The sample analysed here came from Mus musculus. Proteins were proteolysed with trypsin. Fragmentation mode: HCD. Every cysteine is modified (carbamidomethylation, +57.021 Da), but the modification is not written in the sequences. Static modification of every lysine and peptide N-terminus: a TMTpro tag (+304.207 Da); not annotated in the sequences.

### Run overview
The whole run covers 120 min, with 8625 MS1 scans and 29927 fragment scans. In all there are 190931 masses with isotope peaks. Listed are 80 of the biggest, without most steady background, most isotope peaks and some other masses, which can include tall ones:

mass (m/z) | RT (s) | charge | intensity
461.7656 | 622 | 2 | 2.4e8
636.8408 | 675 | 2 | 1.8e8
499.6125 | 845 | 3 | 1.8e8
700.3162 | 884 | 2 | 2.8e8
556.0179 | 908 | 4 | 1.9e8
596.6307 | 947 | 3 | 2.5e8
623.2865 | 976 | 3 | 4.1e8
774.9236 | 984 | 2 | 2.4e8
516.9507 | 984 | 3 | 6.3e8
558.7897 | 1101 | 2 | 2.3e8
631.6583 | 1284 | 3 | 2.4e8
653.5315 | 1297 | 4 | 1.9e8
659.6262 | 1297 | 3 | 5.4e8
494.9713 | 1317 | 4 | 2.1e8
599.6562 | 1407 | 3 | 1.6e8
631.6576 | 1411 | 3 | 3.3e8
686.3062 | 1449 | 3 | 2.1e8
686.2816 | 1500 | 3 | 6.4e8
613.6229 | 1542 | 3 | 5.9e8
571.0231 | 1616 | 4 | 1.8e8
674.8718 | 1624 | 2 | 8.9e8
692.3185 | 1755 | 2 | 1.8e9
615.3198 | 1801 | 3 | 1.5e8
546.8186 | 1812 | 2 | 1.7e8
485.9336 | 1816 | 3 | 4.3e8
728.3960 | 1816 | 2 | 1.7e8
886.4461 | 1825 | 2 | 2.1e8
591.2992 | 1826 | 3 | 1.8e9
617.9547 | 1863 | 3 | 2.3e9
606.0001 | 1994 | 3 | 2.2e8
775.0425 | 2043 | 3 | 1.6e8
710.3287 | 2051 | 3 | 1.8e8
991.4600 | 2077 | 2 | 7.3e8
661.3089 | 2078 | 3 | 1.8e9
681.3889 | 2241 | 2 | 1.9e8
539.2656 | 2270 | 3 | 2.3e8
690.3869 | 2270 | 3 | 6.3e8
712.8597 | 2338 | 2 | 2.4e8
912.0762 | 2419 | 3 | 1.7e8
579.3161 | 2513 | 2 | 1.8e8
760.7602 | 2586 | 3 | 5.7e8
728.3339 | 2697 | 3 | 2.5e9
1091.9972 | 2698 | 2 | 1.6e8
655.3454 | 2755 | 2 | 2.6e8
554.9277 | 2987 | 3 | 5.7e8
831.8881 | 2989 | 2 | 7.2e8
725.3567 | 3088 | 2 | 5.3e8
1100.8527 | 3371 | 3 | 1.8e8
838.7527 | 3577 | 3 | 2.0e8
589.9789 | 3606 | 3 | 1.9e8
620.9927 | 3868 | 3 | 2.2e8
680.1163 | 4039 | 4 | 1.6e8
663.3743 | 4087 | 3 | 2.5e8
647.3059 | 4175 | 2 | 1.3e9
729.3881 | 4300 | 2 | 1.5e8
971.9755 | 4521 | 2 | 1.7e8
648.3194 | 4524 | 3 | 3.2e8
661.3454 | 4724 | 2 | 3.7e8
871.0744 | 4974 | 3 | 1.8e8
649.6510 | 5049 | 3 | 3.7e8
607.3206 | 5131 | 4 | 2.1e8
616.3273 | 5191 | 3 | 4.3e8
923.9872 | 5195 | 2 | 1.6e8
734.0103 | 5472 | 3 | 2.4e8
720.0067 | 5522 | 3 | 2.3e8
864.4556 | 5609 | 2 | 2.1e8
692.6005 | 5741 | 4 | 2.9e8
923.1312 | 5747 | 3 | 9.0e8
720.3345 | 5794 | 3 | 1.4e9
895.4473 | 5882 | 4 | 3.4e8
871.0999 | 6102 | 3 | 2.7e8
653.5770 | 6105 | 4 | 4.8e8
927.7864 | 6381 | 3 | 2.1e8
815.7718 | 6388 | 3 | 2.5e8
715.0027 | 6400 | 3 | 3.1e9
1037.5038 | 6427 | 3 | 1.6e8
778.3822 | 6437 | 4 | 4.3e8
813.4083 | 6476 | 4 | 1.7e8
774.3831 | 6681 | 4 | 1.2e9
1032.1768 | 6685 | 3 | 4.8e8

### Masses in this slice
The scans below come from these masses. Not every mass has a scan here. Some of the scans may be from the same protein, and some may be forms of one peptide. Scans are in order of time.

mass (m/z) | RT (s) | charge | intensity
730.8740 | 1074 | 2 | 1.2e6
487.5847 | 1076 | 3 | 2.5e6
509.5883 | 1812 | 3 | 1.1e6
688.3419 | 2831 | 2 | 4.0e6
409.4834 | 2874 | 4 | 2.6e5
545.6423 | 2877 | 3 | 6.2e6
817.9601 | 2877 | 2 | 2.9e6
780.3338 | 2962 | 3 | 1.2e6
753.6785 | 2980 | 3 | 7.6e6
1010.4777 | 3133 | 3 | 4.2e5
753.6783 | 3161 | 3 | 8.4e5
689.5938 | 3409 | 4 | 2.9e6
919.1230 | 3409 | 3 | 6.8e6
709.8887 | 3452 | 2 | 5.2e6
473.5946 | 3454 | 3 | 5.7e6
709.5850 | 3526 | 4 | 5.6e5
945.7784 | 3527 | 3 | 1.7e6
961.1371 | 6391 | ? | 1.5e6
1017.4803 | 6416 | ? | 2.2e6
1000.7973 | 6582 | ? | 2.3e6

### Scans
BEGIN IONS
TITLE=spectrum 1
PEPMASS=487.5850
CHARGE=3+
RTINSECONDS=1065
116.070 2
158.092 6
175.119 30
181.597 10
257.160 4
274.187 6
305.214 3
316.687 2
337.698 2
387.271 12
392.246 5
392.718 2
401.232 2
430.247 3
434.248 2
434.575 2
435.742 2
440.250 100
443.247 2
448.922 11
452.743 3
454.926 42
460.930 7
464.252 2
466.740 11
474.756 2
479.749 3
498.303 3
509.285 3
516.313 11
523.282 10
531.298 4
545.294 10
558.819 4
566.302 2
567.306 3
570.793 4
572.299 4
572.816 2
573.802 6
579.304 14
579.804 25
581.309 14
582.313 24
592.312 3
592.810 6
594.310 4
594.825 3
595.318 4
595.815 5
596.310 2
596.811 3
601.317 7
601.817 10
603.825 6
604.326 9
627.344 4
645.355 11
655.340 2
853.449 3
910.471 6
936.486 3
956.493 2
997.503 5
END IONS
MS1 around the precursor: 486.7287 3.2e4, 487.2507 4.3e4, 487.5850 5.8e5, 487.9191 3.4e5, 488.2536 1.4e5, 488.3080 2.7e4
Labelled peaks: 175.12 -> y1 +R; 274.19 -> y2 +V; 387.27 -> y3 +L; 516.31 -> y4 +E; 645.36 -> y5 +E; 401.23 -> y6++ +R; 392.25 -> b1 +S; 158.09 -> y1-NH3; 257.16 -> y2-NH3; 498.30 -> y4-H2O; 627.34 -> y5-H2O; 392.72 -> y6-NH3++; 435.74 -> y7-H3PO4++; 545.29 -> b7-H3PO4++; 594.83 -> b8-H3PO4++; 454.93 -> precursor-H3PO4+++; 305.21 -> whole tag
Plausible peptides:
1. STS(ph)REELVR | 0.90
2. ST(ph)SREELVR | 0.05
The peaks do not settle the modification site.
From: Striated muscle-specific serine/threonine-protein kinase (Speg, Q62407)

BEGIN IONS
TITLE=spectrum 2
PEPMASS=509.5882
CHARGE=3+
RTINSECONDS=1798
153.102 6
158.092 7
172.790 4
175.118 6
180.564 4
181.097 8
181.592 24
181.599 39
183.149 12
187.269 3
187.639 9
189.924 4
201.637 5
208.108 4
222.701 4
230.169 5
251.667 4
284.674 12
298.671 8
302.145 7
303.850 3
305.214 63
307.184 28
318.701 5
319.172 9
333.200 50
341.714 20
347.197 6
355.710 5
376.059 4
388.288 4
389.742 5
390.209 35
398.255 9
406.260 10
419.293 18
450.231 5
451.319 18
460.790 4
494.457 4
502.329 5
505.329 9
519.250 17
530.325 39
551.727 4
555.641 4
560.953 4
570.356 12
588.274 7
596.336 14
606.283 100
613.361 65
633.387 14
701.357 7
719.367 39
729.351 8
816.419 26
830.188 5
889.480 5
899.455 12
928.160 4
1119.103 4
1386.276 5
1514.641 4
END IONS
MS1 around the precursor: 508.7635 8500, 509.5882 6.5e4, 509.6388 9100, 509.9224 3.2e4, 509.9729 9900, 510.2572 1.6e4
Labelled peaks: 175.12 -> y1 +R; 319.17 -> y3 +SG; 390.21 -> y4 +A; 519.25 -> y5 +E; 606.28 -> y6 +S; 719.37 -> y7 +L; 816.42 -> y8 +P; 530.33 -> b2 +PQ; 158.09 -> y1-NH3; 302.15 -> y3-NH3; 588.27 -> y6-H2O; 701.36 -> y7-H2O; 899.46 -> y9-H3PO4; 450.23 -> y9-H3PO4++; 613.36 -> b3-H3PO4; 502.33 -> a2; 305.21 -> whole tag
Plausible peptides:
1. PQT(ph)PLSEASGR | 0.99
From: Striated muscle-specific serine/threonine-protein kinase (Speg, Q62407)

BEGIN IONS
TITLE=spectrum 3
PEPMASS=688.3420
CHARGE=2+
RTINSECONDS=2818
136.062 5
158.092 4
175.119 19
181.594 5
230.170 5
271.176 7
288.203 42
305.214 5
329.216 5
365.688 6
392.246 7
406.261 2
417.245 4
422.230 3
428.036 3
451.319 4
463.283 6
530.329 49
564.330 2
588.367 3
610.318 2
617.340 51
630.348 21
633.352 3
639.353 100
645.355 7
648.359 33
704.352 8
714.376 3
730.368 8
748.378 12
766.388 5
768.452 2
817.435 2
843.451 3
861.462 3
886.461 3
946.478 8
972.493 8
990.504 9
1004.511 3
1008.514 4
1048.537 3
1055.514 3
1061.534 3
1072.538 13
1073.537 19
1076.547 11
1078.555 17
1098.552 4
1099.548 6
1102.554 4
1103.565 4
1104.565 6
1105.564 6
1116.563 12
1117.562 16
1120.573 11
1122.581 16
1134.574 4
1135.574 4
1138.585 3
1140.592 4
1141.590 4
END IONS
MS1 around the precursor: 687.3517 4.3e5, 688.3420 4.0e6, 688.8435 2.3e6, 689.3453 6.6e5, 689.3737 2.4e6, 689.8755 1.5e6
Labelled peaks: 175.12 -> y1 +R; 288.20 -> y2 +L; 417.25 -> y3 +E; 530.33 -> y4 +L; 645.36 -> y5 +D; 392.25 -> b1 +S; 463.28 -> b2 +A; 564.33 -> b3 +T; 158.09 -> y1-NH3; 271.18 -> y2-NH3; 714.38 -> y6-H3PO4; 886.46 -> y8-H3PO4; 633.35 -> b4-H3PO4; 748.38 -> b5-H3PO4; 861.46 -> b6-H3PO4; 990.50 -> b7-H3PO4; 639.35 -> precursor-H3PO4++; 305.21 -> whole tag
Plausible peptides:
1. SATS(ph)DLELR | 0.99
From: Striated muscle-specific serine/threonine-protein kinase (Speg, Q62407)

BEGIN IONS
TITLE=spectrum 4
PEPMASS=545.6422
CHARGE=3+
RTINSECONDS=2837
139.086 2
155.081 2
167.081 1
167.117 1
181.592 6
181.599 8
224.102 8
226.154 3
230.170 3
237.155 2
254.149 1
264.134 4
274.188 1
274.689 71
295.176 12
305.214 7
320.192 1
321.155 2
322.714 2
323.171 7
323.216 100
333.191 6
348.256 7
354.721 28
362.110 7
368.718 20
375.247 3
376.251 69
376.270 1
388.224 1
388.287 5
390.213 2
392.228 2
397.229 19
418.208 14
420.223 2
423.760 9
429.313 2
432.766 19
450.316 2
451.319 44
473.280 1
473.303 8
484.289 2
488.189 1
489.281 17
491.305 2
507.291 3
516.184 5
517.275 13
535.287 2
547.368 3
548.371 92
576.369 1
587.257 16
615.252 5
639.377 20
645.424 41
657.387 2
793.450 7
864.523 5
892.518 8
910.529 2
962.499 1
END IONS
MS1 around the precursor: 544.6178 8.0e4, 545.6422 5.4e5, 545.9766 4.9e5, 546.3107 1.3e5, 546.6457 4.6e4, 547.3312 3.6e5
Labelled peaks: 451.32 -> y1 +K; 548.37 -> y2 +P; 274.69 -> y2++; 645.42 -> y3 +P; 323.22 -> y3++; 376.25 -> b1 +A; 473.30 -> b2 +P; 639.38 -> b4-H3PO4; 793.45 -> b6-H3PO4; 892.52 -> b7-H3PO4; 348.26 -> a1; 155.08 -> PG internal; 254.15 -> PGV internal; 362.11 -> PPS(ph) internal; 516.18 -> PPS(ph)PG internal; 615.25 -> PPS(ph)PGV internal; 305.21 -> whole tag
Plausible peptides:
1. APPS(ph)PGVPPK | 0.99
From: Striated muscle-specific serine/threonine-protein kinase (Speg, Q62407)

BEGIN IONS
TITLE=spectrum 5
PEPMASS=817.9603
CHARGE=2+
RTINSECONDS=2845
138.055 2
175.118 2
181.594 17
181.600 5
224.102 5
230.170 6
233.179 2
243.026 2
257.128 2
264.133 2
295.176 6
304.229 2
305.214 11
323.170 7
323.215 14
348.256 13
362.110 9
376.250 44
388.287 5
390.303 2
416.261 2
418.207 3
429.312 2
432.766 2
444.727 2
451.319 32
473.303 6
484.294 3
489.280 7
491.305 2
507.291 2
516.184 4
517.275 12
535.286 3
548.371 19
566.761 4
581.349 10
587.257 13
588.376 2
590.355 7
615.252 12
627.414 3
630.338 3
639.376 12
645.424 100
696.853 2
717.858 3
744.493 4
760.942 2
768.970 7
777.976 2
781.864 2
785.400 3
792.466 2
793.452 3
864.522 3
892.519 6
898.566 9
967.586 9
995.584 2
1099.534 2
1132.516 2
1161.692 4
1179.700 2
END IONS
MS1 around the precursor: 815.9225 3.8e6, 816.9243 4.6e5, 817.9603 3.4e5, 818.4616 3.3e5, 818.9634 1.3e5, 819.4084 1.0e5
The same neutral mass as scan 4, at another charge and at about the same time. Recurring here: scan 4's b1, b2, y1, y2 and y3.
Labelled peaks: 451.32 -> y1 +K; 548.37 -> y2 +P; 645.42 -> y3 +P; 744.49 -> y4 +V; 898.57 -> y6 +PG; 630.34 -> y9++ +PPS(ph); 376.25 -> b1 +A; 473.30 -> b2 +P; 627.41 -> y3-H2O; 967.59 -> y7-H3PO4; 484.29 -> y7-H3PO4++; 1161.69 -> y9-H3PO4; 581.35 -> y9-H3PO4++; 639.38 -> b4-H3PO4; 793.45 -> b6-H3PO4; 892.52 -> b7-H3PO4; 348.26 -> a1; 768.97 -> precursor-H3PO4++; 362.11 -> PPS(ph) internal; 516.18 -> PPS(ph)PG internal; 615.25 -> PPS(ph)PGV internal; 305.21 -> whole tag
Plausible peptides:
1. APPS(ph)PGVPPK | 0.99
From: Striated muscle-specific serine/threonine-protein kinase (Speg, Q62407)

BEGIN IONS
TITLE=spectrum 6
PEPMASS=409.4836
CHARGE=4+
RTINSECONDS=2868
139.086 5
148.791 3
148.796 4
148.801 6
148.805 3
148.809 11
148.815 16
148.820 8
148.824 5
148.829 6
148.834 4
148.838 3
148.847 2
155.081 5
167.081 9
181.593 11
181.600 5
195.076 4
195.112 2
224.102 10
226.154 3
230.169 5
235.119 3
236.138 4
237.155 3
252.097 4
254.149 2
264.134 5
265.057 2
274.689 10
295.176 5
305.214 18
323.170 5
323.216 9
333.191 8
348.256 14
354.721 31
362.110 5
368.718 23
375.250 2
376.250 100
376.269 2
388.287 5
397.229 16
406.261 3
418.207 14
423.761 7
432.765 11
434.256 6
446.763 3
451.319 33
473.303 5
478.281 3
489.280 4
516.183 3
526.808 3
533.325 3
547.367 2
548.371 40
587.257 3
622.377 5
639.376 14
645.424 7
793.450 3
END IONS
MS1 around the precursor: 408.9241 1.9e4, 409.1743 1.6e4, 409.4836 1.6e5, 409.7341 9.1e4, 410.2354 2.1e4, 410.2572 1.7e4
The same neutral mass as scan 4, in a different charge state. The peaks in common include scan 4's b1, b2, y1, y2, y2++, y3 and y3++.
Labelled peaks: 451.32 -> y1 +K; 548.37 -> y2 +P; 274.69 -> y2++; 645.42 -> y3 +P; 323.22 -> y3++; 376.25 -> b1 +A; 473.30 -> b2 +P; 639.38 -> b4-H3PO4; 793.45 -> b6-H3PO4; 348.26 -> a1; 155.08 -> PG internal; 195.11 -> PP internal; 254.15 -> PGV internal; 265.06 -> PS(ph) internal; 362.11 -> PPS(ph) internal; 516.18 -> PPS(ph)PG internal; 305.21 -> whole tag
Plausible peptides:
1. APPS(ph)PGVPPK | 0.99
From: Striated muscle-specific serine/threonine-protein kinase (Speg, Q62407)

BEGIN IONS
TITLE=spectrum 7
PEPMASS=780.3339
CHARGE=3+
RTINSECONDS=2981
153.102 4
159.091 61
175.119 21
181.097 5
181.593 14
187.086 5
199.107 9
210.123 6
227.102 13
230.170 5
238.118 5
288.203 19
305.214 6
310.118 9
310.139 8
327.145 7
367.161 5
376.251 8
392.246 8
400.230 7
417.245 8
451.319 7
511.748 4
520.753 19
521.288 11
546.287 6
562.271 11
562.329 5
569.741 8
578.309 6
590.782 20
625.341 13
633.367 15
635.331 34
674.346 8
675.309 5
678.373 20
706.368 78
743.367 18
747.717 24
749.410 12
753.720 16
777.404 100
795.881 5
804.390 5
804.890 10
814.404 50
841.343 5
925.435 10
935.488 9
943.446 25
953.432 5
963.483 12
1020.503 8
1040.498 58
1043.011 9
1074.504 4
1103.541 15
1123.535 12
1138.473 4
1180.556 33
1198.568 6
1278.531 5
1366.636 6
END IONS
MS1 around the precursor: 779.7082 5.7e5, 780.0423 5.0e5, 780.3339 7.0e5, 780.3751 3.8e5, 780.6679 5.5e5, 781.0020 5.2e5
Labelled peaks: 175.12 -> y1 +R; 288.20 -> y2 +L; 417.25 -> y3 +E; 546.29 -> y4 +E; 674.35 -> y5 +Q; 841.34 -> y6 +S(ph); 1138.47 -> y9 +PEA; 569.74 -> y9++; 392.25 -> b1 +S; 521.29 -> b2 +E; 578.31 -> b3 +G; 635.33 -> b4 +G; 706.37 -> b5 +A; 777.40 -> b6 +A; 963.48 -> b7 +W; 1020.50 -> b8 +G; 743.37 -> y6-H3PO4; 814.40 -> y7-H3PO4; 943.45 -> y8-H3PO4; 1040.50 -> y9-H3PO4; 520.75 -> y9-H3PO4++; 1278.53 -> y11-H3PO4; 1103.54 -> b9-H3PO4; 678.37 -> a5; 749.41 -> a6; 935.49 -> a7; 199.11 -> PE-CO internal; 227.10 -> PE internal; 159.09 -> imm. W; 305.21 -> whole tag
Plausible peptides:
1. SEGGAAWGT(ph)PEAS(ph)QEELR | 0.99
From: Striated muscle-specific serine/threonine-protein kinase (Speg, Q62407)

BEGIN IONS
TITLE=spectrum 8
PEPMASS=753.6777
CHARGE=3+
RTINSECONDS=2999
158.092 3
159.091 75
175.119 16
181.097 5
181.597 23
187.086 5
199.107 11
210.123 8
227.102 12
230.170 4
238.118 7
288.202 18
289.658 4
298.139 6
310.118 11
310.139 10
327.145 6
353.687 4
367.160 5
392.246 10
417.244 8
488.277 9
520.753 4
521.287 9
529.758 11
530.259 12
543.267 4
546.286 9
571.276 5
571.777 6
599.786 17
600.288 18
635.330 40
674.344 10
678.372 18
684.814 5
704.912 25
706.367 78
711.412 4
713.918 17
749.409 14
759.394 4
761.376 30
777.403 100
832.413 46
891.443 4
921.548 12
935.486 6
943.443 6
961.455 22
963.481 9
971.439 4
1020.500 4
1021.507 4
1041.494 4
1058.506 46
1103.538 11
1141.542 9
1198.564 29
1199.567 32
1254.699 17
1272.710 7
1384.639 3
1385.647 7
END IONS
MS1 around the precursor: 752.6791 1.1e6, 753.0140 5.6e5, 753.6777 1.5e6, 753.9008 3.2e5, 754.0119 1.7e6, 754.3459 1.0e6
Relative to scan 7, this peptide measures about 79.97 Da lighter. Shared peaks include that scan's b6, b7, b8, y1, y2, y3, y4 and y5. Shifted by that mass, divided by the ion's charge: that scan's y6 to 761.38, y9 to 1058.51, y9++ to 529.76.
Labelled peaks: 175.12 -> y1 +R; 288.20 -> y2 +L; 417.24 -> y3 +E; 546.29 -> y4 +E; 674.34 -> y5 +Q; 761.38 -> y6 +S; 832.41 -> y7 +A; 961.46 -> y8 +E; 1058.51 -> y9 +P; 529.76 -> y9++; 392.25 -> b1 +S; 521.29 -> b2 +E; 635.33 -> b4 +GG; 706.37 -> b5 +A; 777.40 -> b6 +A; 963.48 -> b7 +W; 1020.50 -> b8 +G; 158.09 -> y1-NH3; 943.44 -> y8-H2O; 520.75 -> y9-H2O++; 1141.54 -> y10-H3PO4; 571.28 -> y10-H3PO4++; 1198.56 -> y11-H3PO4; 599.79 -> y11-H3PO4++; 1384.64 -> y12-H3PO4; 759.39 -> b6-H2O; 1103.54 -> b9-H3PO4; 678.37 -> a5; 749.41 -> a6; 935.49 -> a7; 199.11 -> PE-CO internal; 227.10 -> PE internal; 298.14 -> PEA internal; 159.09 -> imm. W; 530.26 -> y9++ M+1; 571.78 -> y10-H3PO4++ M+1; 600.29 -> y11-H3PO4++ M+1; 1021.51 -> b8 M+1; 1199.57 -> y11-H3PO4 M+1
Plausible peptides:
1. SEGGAAWGT(ph)PEASQEELR | 0.99
From: Striated muscle-specific serine/threonine-protein kinase (Speg, Q62407)

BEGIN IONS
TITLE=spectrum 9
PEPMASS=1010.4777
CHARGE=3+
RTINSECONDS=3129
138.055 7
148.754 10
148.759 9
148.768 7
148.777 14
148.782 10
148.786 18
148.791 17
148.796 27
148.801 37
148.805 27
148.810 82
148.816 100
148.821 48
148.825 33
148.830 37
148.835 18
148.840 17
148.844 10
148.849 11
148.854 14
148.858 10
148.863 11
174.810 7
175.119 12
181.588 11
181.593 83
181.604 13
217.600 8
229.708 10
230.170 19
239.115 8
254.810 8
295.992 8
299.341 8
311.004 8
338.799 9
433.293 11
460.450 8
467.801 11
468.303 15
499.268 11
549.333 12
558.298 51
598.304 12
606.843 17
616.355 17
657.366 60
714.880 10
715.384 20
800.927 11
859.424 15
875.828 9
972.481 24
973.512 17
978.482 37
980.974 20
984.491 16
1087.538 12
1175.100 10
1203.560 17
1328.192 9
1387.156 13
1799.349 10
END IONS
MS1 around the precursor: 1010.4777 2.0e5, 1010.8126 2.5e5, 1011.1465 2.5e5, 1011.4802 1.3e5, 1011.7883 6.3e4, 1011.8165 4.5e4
Labelled peaks: 175.12 -> y1 +R; 558.30 -> y5; 657.37 -> y6 +V; 859.42 -> y8 +SD; 1087.54 -> y10 +DI; 433.29 -> b2++ +KQ; 467.80 -> b3-H3PO4++; 549.33 -> b4-H3PO4++; 606.84 -> b5-H3PO4++; 714.88 -> b7-H3PO4++; 800.93 -> b9-H3PO4++
Plausible peptides:
1. KQS(ph)YDSETAEDDISDVPGTQR | 0.99
From: a variant or close relative of Striated muscle-specific serine/threonine-protein kinase (Speg, Q62407)

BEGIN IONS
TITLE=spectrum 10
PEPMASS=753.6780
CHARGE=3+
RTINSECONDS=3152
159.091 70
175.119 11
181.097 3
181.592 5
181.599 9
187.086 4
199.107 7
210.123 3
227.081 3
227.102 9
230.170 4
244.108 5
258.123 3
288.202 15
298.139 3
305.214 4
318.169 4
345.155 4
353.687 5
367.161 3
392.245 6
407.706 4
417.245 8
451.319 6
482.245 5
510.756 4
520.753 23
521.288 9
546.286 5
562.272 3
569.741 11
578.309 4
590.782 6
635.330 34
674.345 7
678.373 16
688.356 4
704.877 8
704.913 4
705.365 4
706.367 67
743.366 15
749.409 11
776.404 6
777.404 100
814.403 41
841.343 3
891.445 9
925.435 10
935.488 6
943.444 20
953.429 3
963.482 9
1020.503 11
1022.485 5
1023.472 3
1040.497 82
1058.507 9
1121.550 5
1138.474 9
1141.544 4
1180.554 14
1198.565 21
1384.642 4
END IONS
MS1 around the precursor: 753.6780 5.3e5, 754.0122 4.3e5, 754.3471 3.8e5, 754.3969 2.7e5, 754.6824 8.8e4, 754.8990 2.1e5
Same precursor as scan 8, but 3 min later. A modification may sit on another residue here, which would move the fragments between the two sites. The peaks in common include that scan's b6, b7, b8, y1, y2, y3, y4 and y5.
Labelled peaks: 175.12 -> y1 +R; 288.20 -> y2 +L; 417.25 -> y3 +E; 546.29 -> y4 +E; 674.35 -> y5 +Q; 841.34 -> y6 +S(ph); 1138.47 -> y9 +PEA; 569.74 -> y9++; 392.25 -> b1 +S; 521.29 -> b2 +E; 578.31 -> b3 +G; 635.33 -> b4 +G; 706.37 -> b5 +A; 777.40 -> b6 +A; 963.48 -> b7 +W; 1020.50 -> b8 +G; 1121.55 -> b9 +T; 743.37 -> y6-H3PO4; 814.40 -> y7-H3PO4; 407.71 -> y7-H3PO4++; 943.44 -> y8-H3PO4; 1040.50 -> y9-H3PO4; 520.75 -> y9-H3PO4++; 1141.54 -> y10-H3PO4; 1198.57 -> y11-H3PO4; 1384.64 -> y12-H3PO4; 688.36 -> b5-H2O; 678.37 -> a5; 749.41 -> a6; 935.49 -> a7; 181.10 -> TP-H2O internal; 199.11 -> TP internal; 227.10 -> PE internal; 244.11 -> WG internal; 258.12 -> AW internal; 298.14 -> PEA internal; 345.16 -> WGT internal; 159.09 -> imm. W; 305.21 -> whole tag
Plausible peptides:
1. SEGGAAWGTPEAS(ph)QEELR | 0.99
From: Striated muscle-specific serine/threonine-protein kinase (Speg, Q62407)

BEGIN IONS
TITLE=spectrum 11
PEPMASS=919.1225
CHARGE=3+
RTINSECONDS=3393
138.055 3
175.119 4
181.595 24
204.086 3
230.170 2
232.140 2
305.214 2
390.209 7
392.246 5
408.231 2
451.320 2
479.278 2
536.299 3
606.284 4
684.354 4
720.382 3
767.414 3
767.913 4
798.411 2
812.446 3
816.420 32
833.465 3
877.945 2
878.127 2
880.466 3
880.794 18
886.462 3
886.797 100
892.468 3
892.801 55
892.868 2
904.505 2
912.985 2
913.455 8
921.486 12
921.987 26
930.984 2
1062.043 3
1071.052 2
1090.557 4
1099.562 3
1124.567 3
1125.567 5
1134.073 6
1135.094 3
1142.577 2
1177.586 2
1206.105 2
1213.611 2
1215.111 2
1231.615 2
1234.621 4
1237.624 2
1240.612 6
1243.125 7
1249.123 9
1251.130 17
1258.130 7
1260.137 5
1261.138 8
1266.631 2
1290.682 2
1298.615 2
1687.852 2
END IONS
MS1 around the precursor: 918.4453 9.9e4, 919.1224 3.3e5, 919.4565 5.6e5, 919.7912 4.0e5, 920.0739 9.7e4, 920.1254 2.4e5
Compared with scan 2, the neutral mass is about 1228.60 Da heavier. Recurring here: that scan's y1, y4, y6 and y8.
Labelled peaks: 175.12 -> y1 +R; 232.14 -> y2 +G; 390.21 -> y4 +AS; 606.28 -> y6 +SE; 816.42 -> y8 +PL; 392.25 -> b1 +S; 479.28 -> b2 +S; 536.30 -> b3 +G; 720.38 -> b5 +PS; 833.47 -> b6 +L; 904.51 -> b7 +A; 1290.68 -> b11; 767.41 -> b13++ +SR; 798.41 -> y8-H2O; 1124.57 -> y11-H3PO4; 684.35 -> y13-H3PO4++; 921.49 -> b16-H3PO4++; 886.46 -> precursor-H3PO4+++; 913.46 -> precursor-NH3+++; 305.21 -> whole tag; 767.91 -> b13++ M+1; 921.99 -> b16-H3PO4++ M+1
Plausible peptides:
1. SSGPSLAGTVESRPQT(ph)PLSEASGR | 0.65
2. SSGPSLAGTVES(ph)RPQTPLSEASGR | 0.35
The peaks do not settle the modification site.
From: Striated muscle-specific serine/threonine-protein kinase (Speg, Q62407)

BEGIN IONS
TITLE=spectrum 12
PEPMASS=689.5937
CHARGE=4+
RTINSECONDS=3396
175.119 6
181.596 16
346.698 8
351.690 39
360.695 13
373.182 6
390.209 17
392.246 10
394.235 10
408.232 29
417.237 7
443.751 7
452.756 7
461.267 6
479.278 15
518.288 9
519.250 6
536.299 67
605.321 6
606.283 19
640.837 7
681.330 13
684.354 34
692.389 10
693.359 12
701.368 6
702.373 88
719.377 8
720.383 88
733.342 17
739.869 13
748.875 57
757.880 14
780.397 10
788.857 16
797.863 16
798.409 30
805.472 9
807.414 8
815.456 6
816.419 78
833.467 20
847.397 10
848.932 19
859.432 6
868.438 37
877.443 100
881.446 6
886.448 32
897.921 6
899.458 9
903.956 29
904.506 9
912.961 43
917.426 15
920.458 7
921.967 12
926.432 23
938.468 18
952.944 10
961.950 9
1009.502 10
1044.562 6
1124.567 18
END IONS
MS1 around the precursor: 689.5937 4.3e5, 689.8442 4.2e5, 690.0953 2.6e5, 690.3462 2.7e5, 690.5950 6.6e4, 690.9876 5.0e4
Compared with scan 2, the neutral mass is about 1228.60 Da heavier. Shared peaks include that scan's y1, y4, y5, y6 and y8.
Labelled peaks: 175.12 -> y1 +R; 390.21 -> y4 +ASG; 519.25 -> y5 +E; 606.28 -> y6 +S; 816.42 -> y8 +PL; 733.34 -> y13++; 797.86 -> y14++ +E; 847.40 -> y15++ +V; 897.92 -> y16++ +T; 926.43 -> y17++ +G; 961.95 -> y18++ +A; 392.25 -> b1 +S; 479.28 -> b2 +S; 536.30 -> b3 +G; 720.38 -> b5 +PS; 833.47 -> b6 +L; 904.51 -> b7 +A; 373.18 -> y4-NH3; 798.41 -> y8-H2O; 899.46 -> y9-H3PO4; 1124.57 -> y11-H3PO4; 640.84 -> y12-H3PO4++; 684.35 -> y13-H3PO4++; 748.88 -> y14-H3PO4++; 788.86 -> y14-H2O++; 848.93 -> y16-H3PO4++; 877.44 -> y17-H3PO4++; 917.43 -> y17-H2O++; 912.96 -> y18-H3PO4++; 952.94 -> y18-H2O++; 461.27 -> b2-H2O; 518.29 -> b3-H2O; 702.37 -> b5-H2O; 815.46 -> b6-H2O; 1044.56 -> b9-H2O; 692.39 -> a5; 805.47 -> a6
Plausible peptides:
1. SSGPSLAGTVESRPQT(ph)PLSEASGR | 0.99
From: Striated muscle-specific serine/threonine-protein kinase (Speg, Q62407)

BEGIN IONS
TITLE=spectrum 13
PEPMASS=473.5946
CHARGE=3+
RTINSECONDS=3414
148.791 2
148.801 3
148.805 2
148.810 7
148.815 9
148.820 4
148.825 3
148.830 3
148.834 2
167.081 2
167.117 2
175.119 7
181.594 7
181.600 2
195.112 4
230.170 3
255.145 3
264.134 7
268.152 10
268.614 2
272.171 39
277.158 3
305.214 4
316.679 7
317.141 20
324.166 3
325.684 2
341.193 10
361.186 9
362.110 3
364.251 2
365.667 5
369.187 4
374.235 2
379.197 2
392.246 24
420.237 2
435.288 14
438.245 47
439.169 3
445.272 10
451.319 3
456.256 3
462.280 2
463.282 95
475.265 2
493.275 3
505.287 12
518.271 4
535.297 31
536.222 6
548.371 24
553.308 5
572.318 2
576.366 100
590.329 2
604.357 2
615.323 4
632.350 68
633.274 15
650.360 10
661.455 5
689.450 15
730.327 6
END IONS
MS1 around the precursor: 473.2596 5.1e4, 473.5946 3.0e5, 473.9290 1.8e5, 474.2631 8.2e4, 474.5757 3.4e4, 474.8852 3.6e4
Labelled peaks: 175.12 -> y1 +R; 272.17 -> y2 +P; 439.17 -> y3 +S(ph); 536.22 -> y4 +P; 268.61 -> y4++; 633.27 -> y5 +P; 317.14 -> y5++; 730.33 -> y6 +P; 365.67 -> y6++; 392.25 -> b1 +S; 463.28 -> b2 +A; 576.37 -> b3 +L; 689.45 -> b4 +L; 255.15 -> y2-NH3; 341.19 -> y3-H3PO4; 438.25 -> y4-H3PO4; 535.30 -> y5-H3PO4; 268.15 -> y5-H3PO4++; 632.35 -> y6-H3PO4; 316.68 -> y6-H3PO4++; 445.27 -> b2-H2O; 364.25 -> a1; 435.29 -> a2; 548.37 -> a3; 661.46 -> a4; 167.12 -> PP-CO internal; 195.11 -> PP internal; 362.11 -> PPS(ph) internal; 305.21 -> whole tag
Plausible peptides:
1. SALLPPPS(ph)PR | 0.99
From: Striated muscle-specific serine/threonine-protein kinase (Speg, Q62407)

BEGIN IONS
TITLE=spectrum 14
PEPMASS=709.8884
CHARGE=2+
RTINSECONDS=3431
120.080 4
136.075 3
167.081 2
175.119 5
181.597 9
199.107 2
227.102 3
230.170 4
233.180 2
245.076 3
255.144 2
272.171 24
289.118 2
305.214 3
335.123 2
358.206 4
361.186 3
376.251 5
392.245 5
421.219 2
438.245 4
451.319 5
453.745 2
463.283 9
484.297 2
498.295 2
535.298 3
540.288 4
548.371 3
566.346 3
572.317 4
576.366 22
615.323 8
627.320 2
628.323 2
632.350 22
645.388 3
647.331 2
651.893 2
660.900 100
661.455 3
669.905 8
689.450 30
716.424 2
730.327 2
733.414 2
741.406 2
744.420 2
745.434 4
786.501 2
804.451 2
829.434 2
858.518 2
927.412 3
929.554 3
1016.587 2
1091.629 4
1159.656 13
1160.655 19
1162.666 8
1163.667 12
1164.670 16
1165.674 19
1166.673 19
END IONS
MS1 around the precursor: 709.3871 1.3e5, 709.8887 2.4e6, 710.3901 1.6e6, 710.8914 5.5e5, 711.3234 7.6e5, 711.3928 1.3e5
Same neutral mass as scan 13, at another charge and at about the same time. Recurring here: that scan's b1, b2, b3, b4, y1, y2 and y6.
Labelled peaks: 175.12 -> y1 +R; 272.17 -> y2 +P; 730.33 -> y6; 392.25 -> b1 +S; 463.28 -> b2 +A; 576.37 -> b3 +L; 689.45 -> b4 +L; 786.50 -> b5 +P; 255.14 -> y2-NH3; 438.25 -> y4-H3PO4; 535.30 -> y5-H3PO4; 632.35 -> y6-H3PO4; 745.43 -> y7-H3PO4; 858.52 -> y8-H3PO4; 929.55 -> y9-H3PO4; 548.37 -> a3; 661.46 -> a4; 660.90 -> precursor-H3PO4++; 305.21 -> whole tag
Plausible peptides:
1. SALLPPPS(ph)PR | 0.99
From: Striated muscle-specific serine/threonine-protein kinase (Speg, Q62407)

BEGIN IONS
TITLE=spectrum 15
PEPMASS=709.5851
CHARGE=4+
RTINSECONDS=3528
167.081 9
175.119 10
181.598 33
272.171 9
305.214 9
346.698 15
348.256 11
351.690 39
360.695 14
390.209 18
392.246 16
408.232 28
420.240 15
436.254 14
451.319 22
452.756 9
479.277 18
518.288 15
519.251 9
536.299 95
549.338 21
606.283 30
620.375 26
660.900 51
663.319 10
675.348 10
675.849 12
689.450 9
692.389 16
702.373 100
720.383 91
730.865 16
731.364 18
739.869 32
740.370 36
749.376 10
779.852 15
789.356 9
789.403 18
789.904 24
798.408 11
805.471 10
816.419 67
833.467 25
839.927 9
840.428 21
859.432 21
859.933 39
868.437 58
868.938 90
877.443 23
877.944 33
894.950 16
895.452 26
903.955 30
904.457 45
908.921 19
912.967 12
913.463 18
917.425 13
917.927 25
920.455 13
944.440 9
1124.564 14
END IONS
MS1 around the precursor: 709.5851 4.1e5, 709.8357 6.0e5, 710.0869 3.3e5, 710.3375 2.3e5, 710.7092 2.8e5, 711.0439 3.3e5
Against scan 12, this peptide measures about 79.97 Da heavier. Recurring here: scan 12's b3, b5, b6, y1, y4, y5, y6 and y8.
Labelled peaks: 175.12 -> y1 +R; 390.21 -> y4 +ASG; 519.25 -> y5 +E; 606.28 -> y6 +S; 816.42 -> y8 +PL; 392.25 -> b1 +S; 479.28 -> b2 +S; 536.30 -> b3 +G; 720.38 -> b5 +PS; 833.47 -> b6 +L; 798.41 -> y8-H2O; 1124.56 -> y11-H3PO4; 789.36 -> y14-NH3++; 917.43 -> y17-H3PO4++; 518.29 -> b3-H2O; 702.37 -> b5-H2O; 692.39 -> a5; 805.47 -> a6; 305.21 -> whole tag; 917.93 -> y17-H3PO4++ M+1
Plausible peptides:
1. SSGPSLAGT(ph)VESRPQT(ph)PLSEASGR | 0.50
2. SSGPSLAGTVES(ph)RPQT(ph)PLSEASGR | 0.45
The peaks do not settle the modification site.
From: Striated muscle-specific serine/threonine-protein kinase (Speg, Q62407)

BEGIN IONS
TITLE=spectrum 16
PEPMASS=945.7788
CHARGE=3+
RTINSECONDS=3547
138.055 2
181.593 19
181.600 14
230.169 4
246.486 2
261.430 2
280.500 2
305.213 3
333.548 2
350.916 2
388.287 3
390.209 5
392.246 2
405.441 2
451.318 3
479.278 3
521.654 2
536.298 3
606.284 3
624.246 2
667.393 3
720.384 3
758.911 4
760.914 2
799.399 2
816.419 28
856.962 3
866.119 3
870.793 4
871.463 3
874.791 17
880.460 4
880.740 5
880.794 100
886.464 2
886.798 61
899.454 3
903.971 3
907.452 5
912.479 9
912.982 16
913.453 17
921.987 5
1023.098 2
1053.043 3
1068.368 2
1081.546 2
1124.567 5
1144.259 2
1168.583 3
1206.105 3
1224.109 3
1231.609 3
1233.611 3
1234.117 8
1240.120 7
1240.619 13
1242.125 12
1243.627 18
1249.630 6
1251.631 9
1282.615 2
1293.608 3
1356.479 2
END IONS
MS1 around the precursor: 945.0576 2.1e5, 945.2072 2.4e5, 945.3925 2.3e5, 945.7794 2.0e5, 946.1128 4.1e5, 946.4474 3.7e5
Labelled peaks: 390.21 -> y4; 606.28 -> y6 +SE; 816.42 -> y8 +PL; 392.25 -> b1 +S; 479.28 -> b2 +S; 536.30 -> b3 +G; 720.38 -> b5 +PS; 799.40 -> y8-NH3; 899.45 -> y9-H3PO4; 1124.57 -> y11-H3PO4; 305.21 -> whole tag
Plausible peptides:
1. SSGPSLAGTVES(ph)RPQT(ph)PLSEASGR | 0.45
2. SSGPSLAGT(ph)VESRPQT(ph)PLSEASGR | 0.30
3. SSGPS(ph)LAGTVESRPQT(ph)PLSEASGR | 0.10
The peaks do not settle the modification site.
From: Striated muscle-specific serine/threonine-protein kinase (Speg, Q62407)

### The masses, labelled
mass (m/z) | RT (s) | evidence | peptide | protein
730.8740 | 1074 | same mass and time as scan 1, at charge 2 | STS(ph)REELVR (site uncertain) | Speg
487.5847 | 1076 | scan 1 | STS(ph)REELVR (site uncertain) | Speg
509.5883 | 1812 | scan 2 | PQT(ph)PLSEASGR | Speg
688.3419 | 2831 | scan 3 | SATS(ph)DLELR | Speg
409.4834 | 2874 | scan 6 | APPS(ph)PGVPPK | Speg
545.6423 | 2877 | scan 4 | APPS(ph)PGVPPK | Speg
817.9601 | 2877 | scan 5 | APPS(ph)PGVPPK | Speg
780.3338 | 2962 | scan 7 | SEGGAAWGT(ph)PEAS(ph)QEELR | Speg
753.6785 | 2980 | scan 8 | SEGGAAWGT(ph)PEASQEELR | Speg
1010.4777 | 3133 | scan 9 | KQS(ph)YDSETAEDDISDVPGTQR | a variant or close relative of Speg
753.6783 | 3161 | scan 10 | SEGGAAWGTPEAS(ph)QEELR | Speg
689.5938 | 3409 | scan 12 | SSGPSLAGTVESRPQT(ph)PLSEASGR | Speg
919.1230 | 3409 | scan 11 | SSGPSLAGTVESRPQT(ph)PLSEASGR (site uncertain) | Speg
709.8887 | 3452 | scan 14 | SALLPPPS(ph)PR | Speg
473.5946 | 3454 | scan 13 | SALLPPPS(ph)PR | Speg
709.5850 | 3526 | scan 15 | SSGPSLAGT(ph)VESRPQT(ph)PLSEASGR (site uncertain) | Speg
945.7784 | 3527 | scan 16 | SSGPSLAGTVES(ph)RPQT(ph)PLSEASGR (site uncertain) | Speg
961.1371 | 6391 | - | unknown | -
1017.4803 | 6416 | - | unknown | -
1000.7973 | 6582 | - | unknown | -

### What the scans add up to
- Scans 1, 2, 3, 4, 5, 6, 7, 8, 9, 10, 11, 12, 13, 14, 15 and 16: 8 peptides of Striated muscle-specific serine/threonine-protein kinase (Speg, Q62407) or of its close relatives.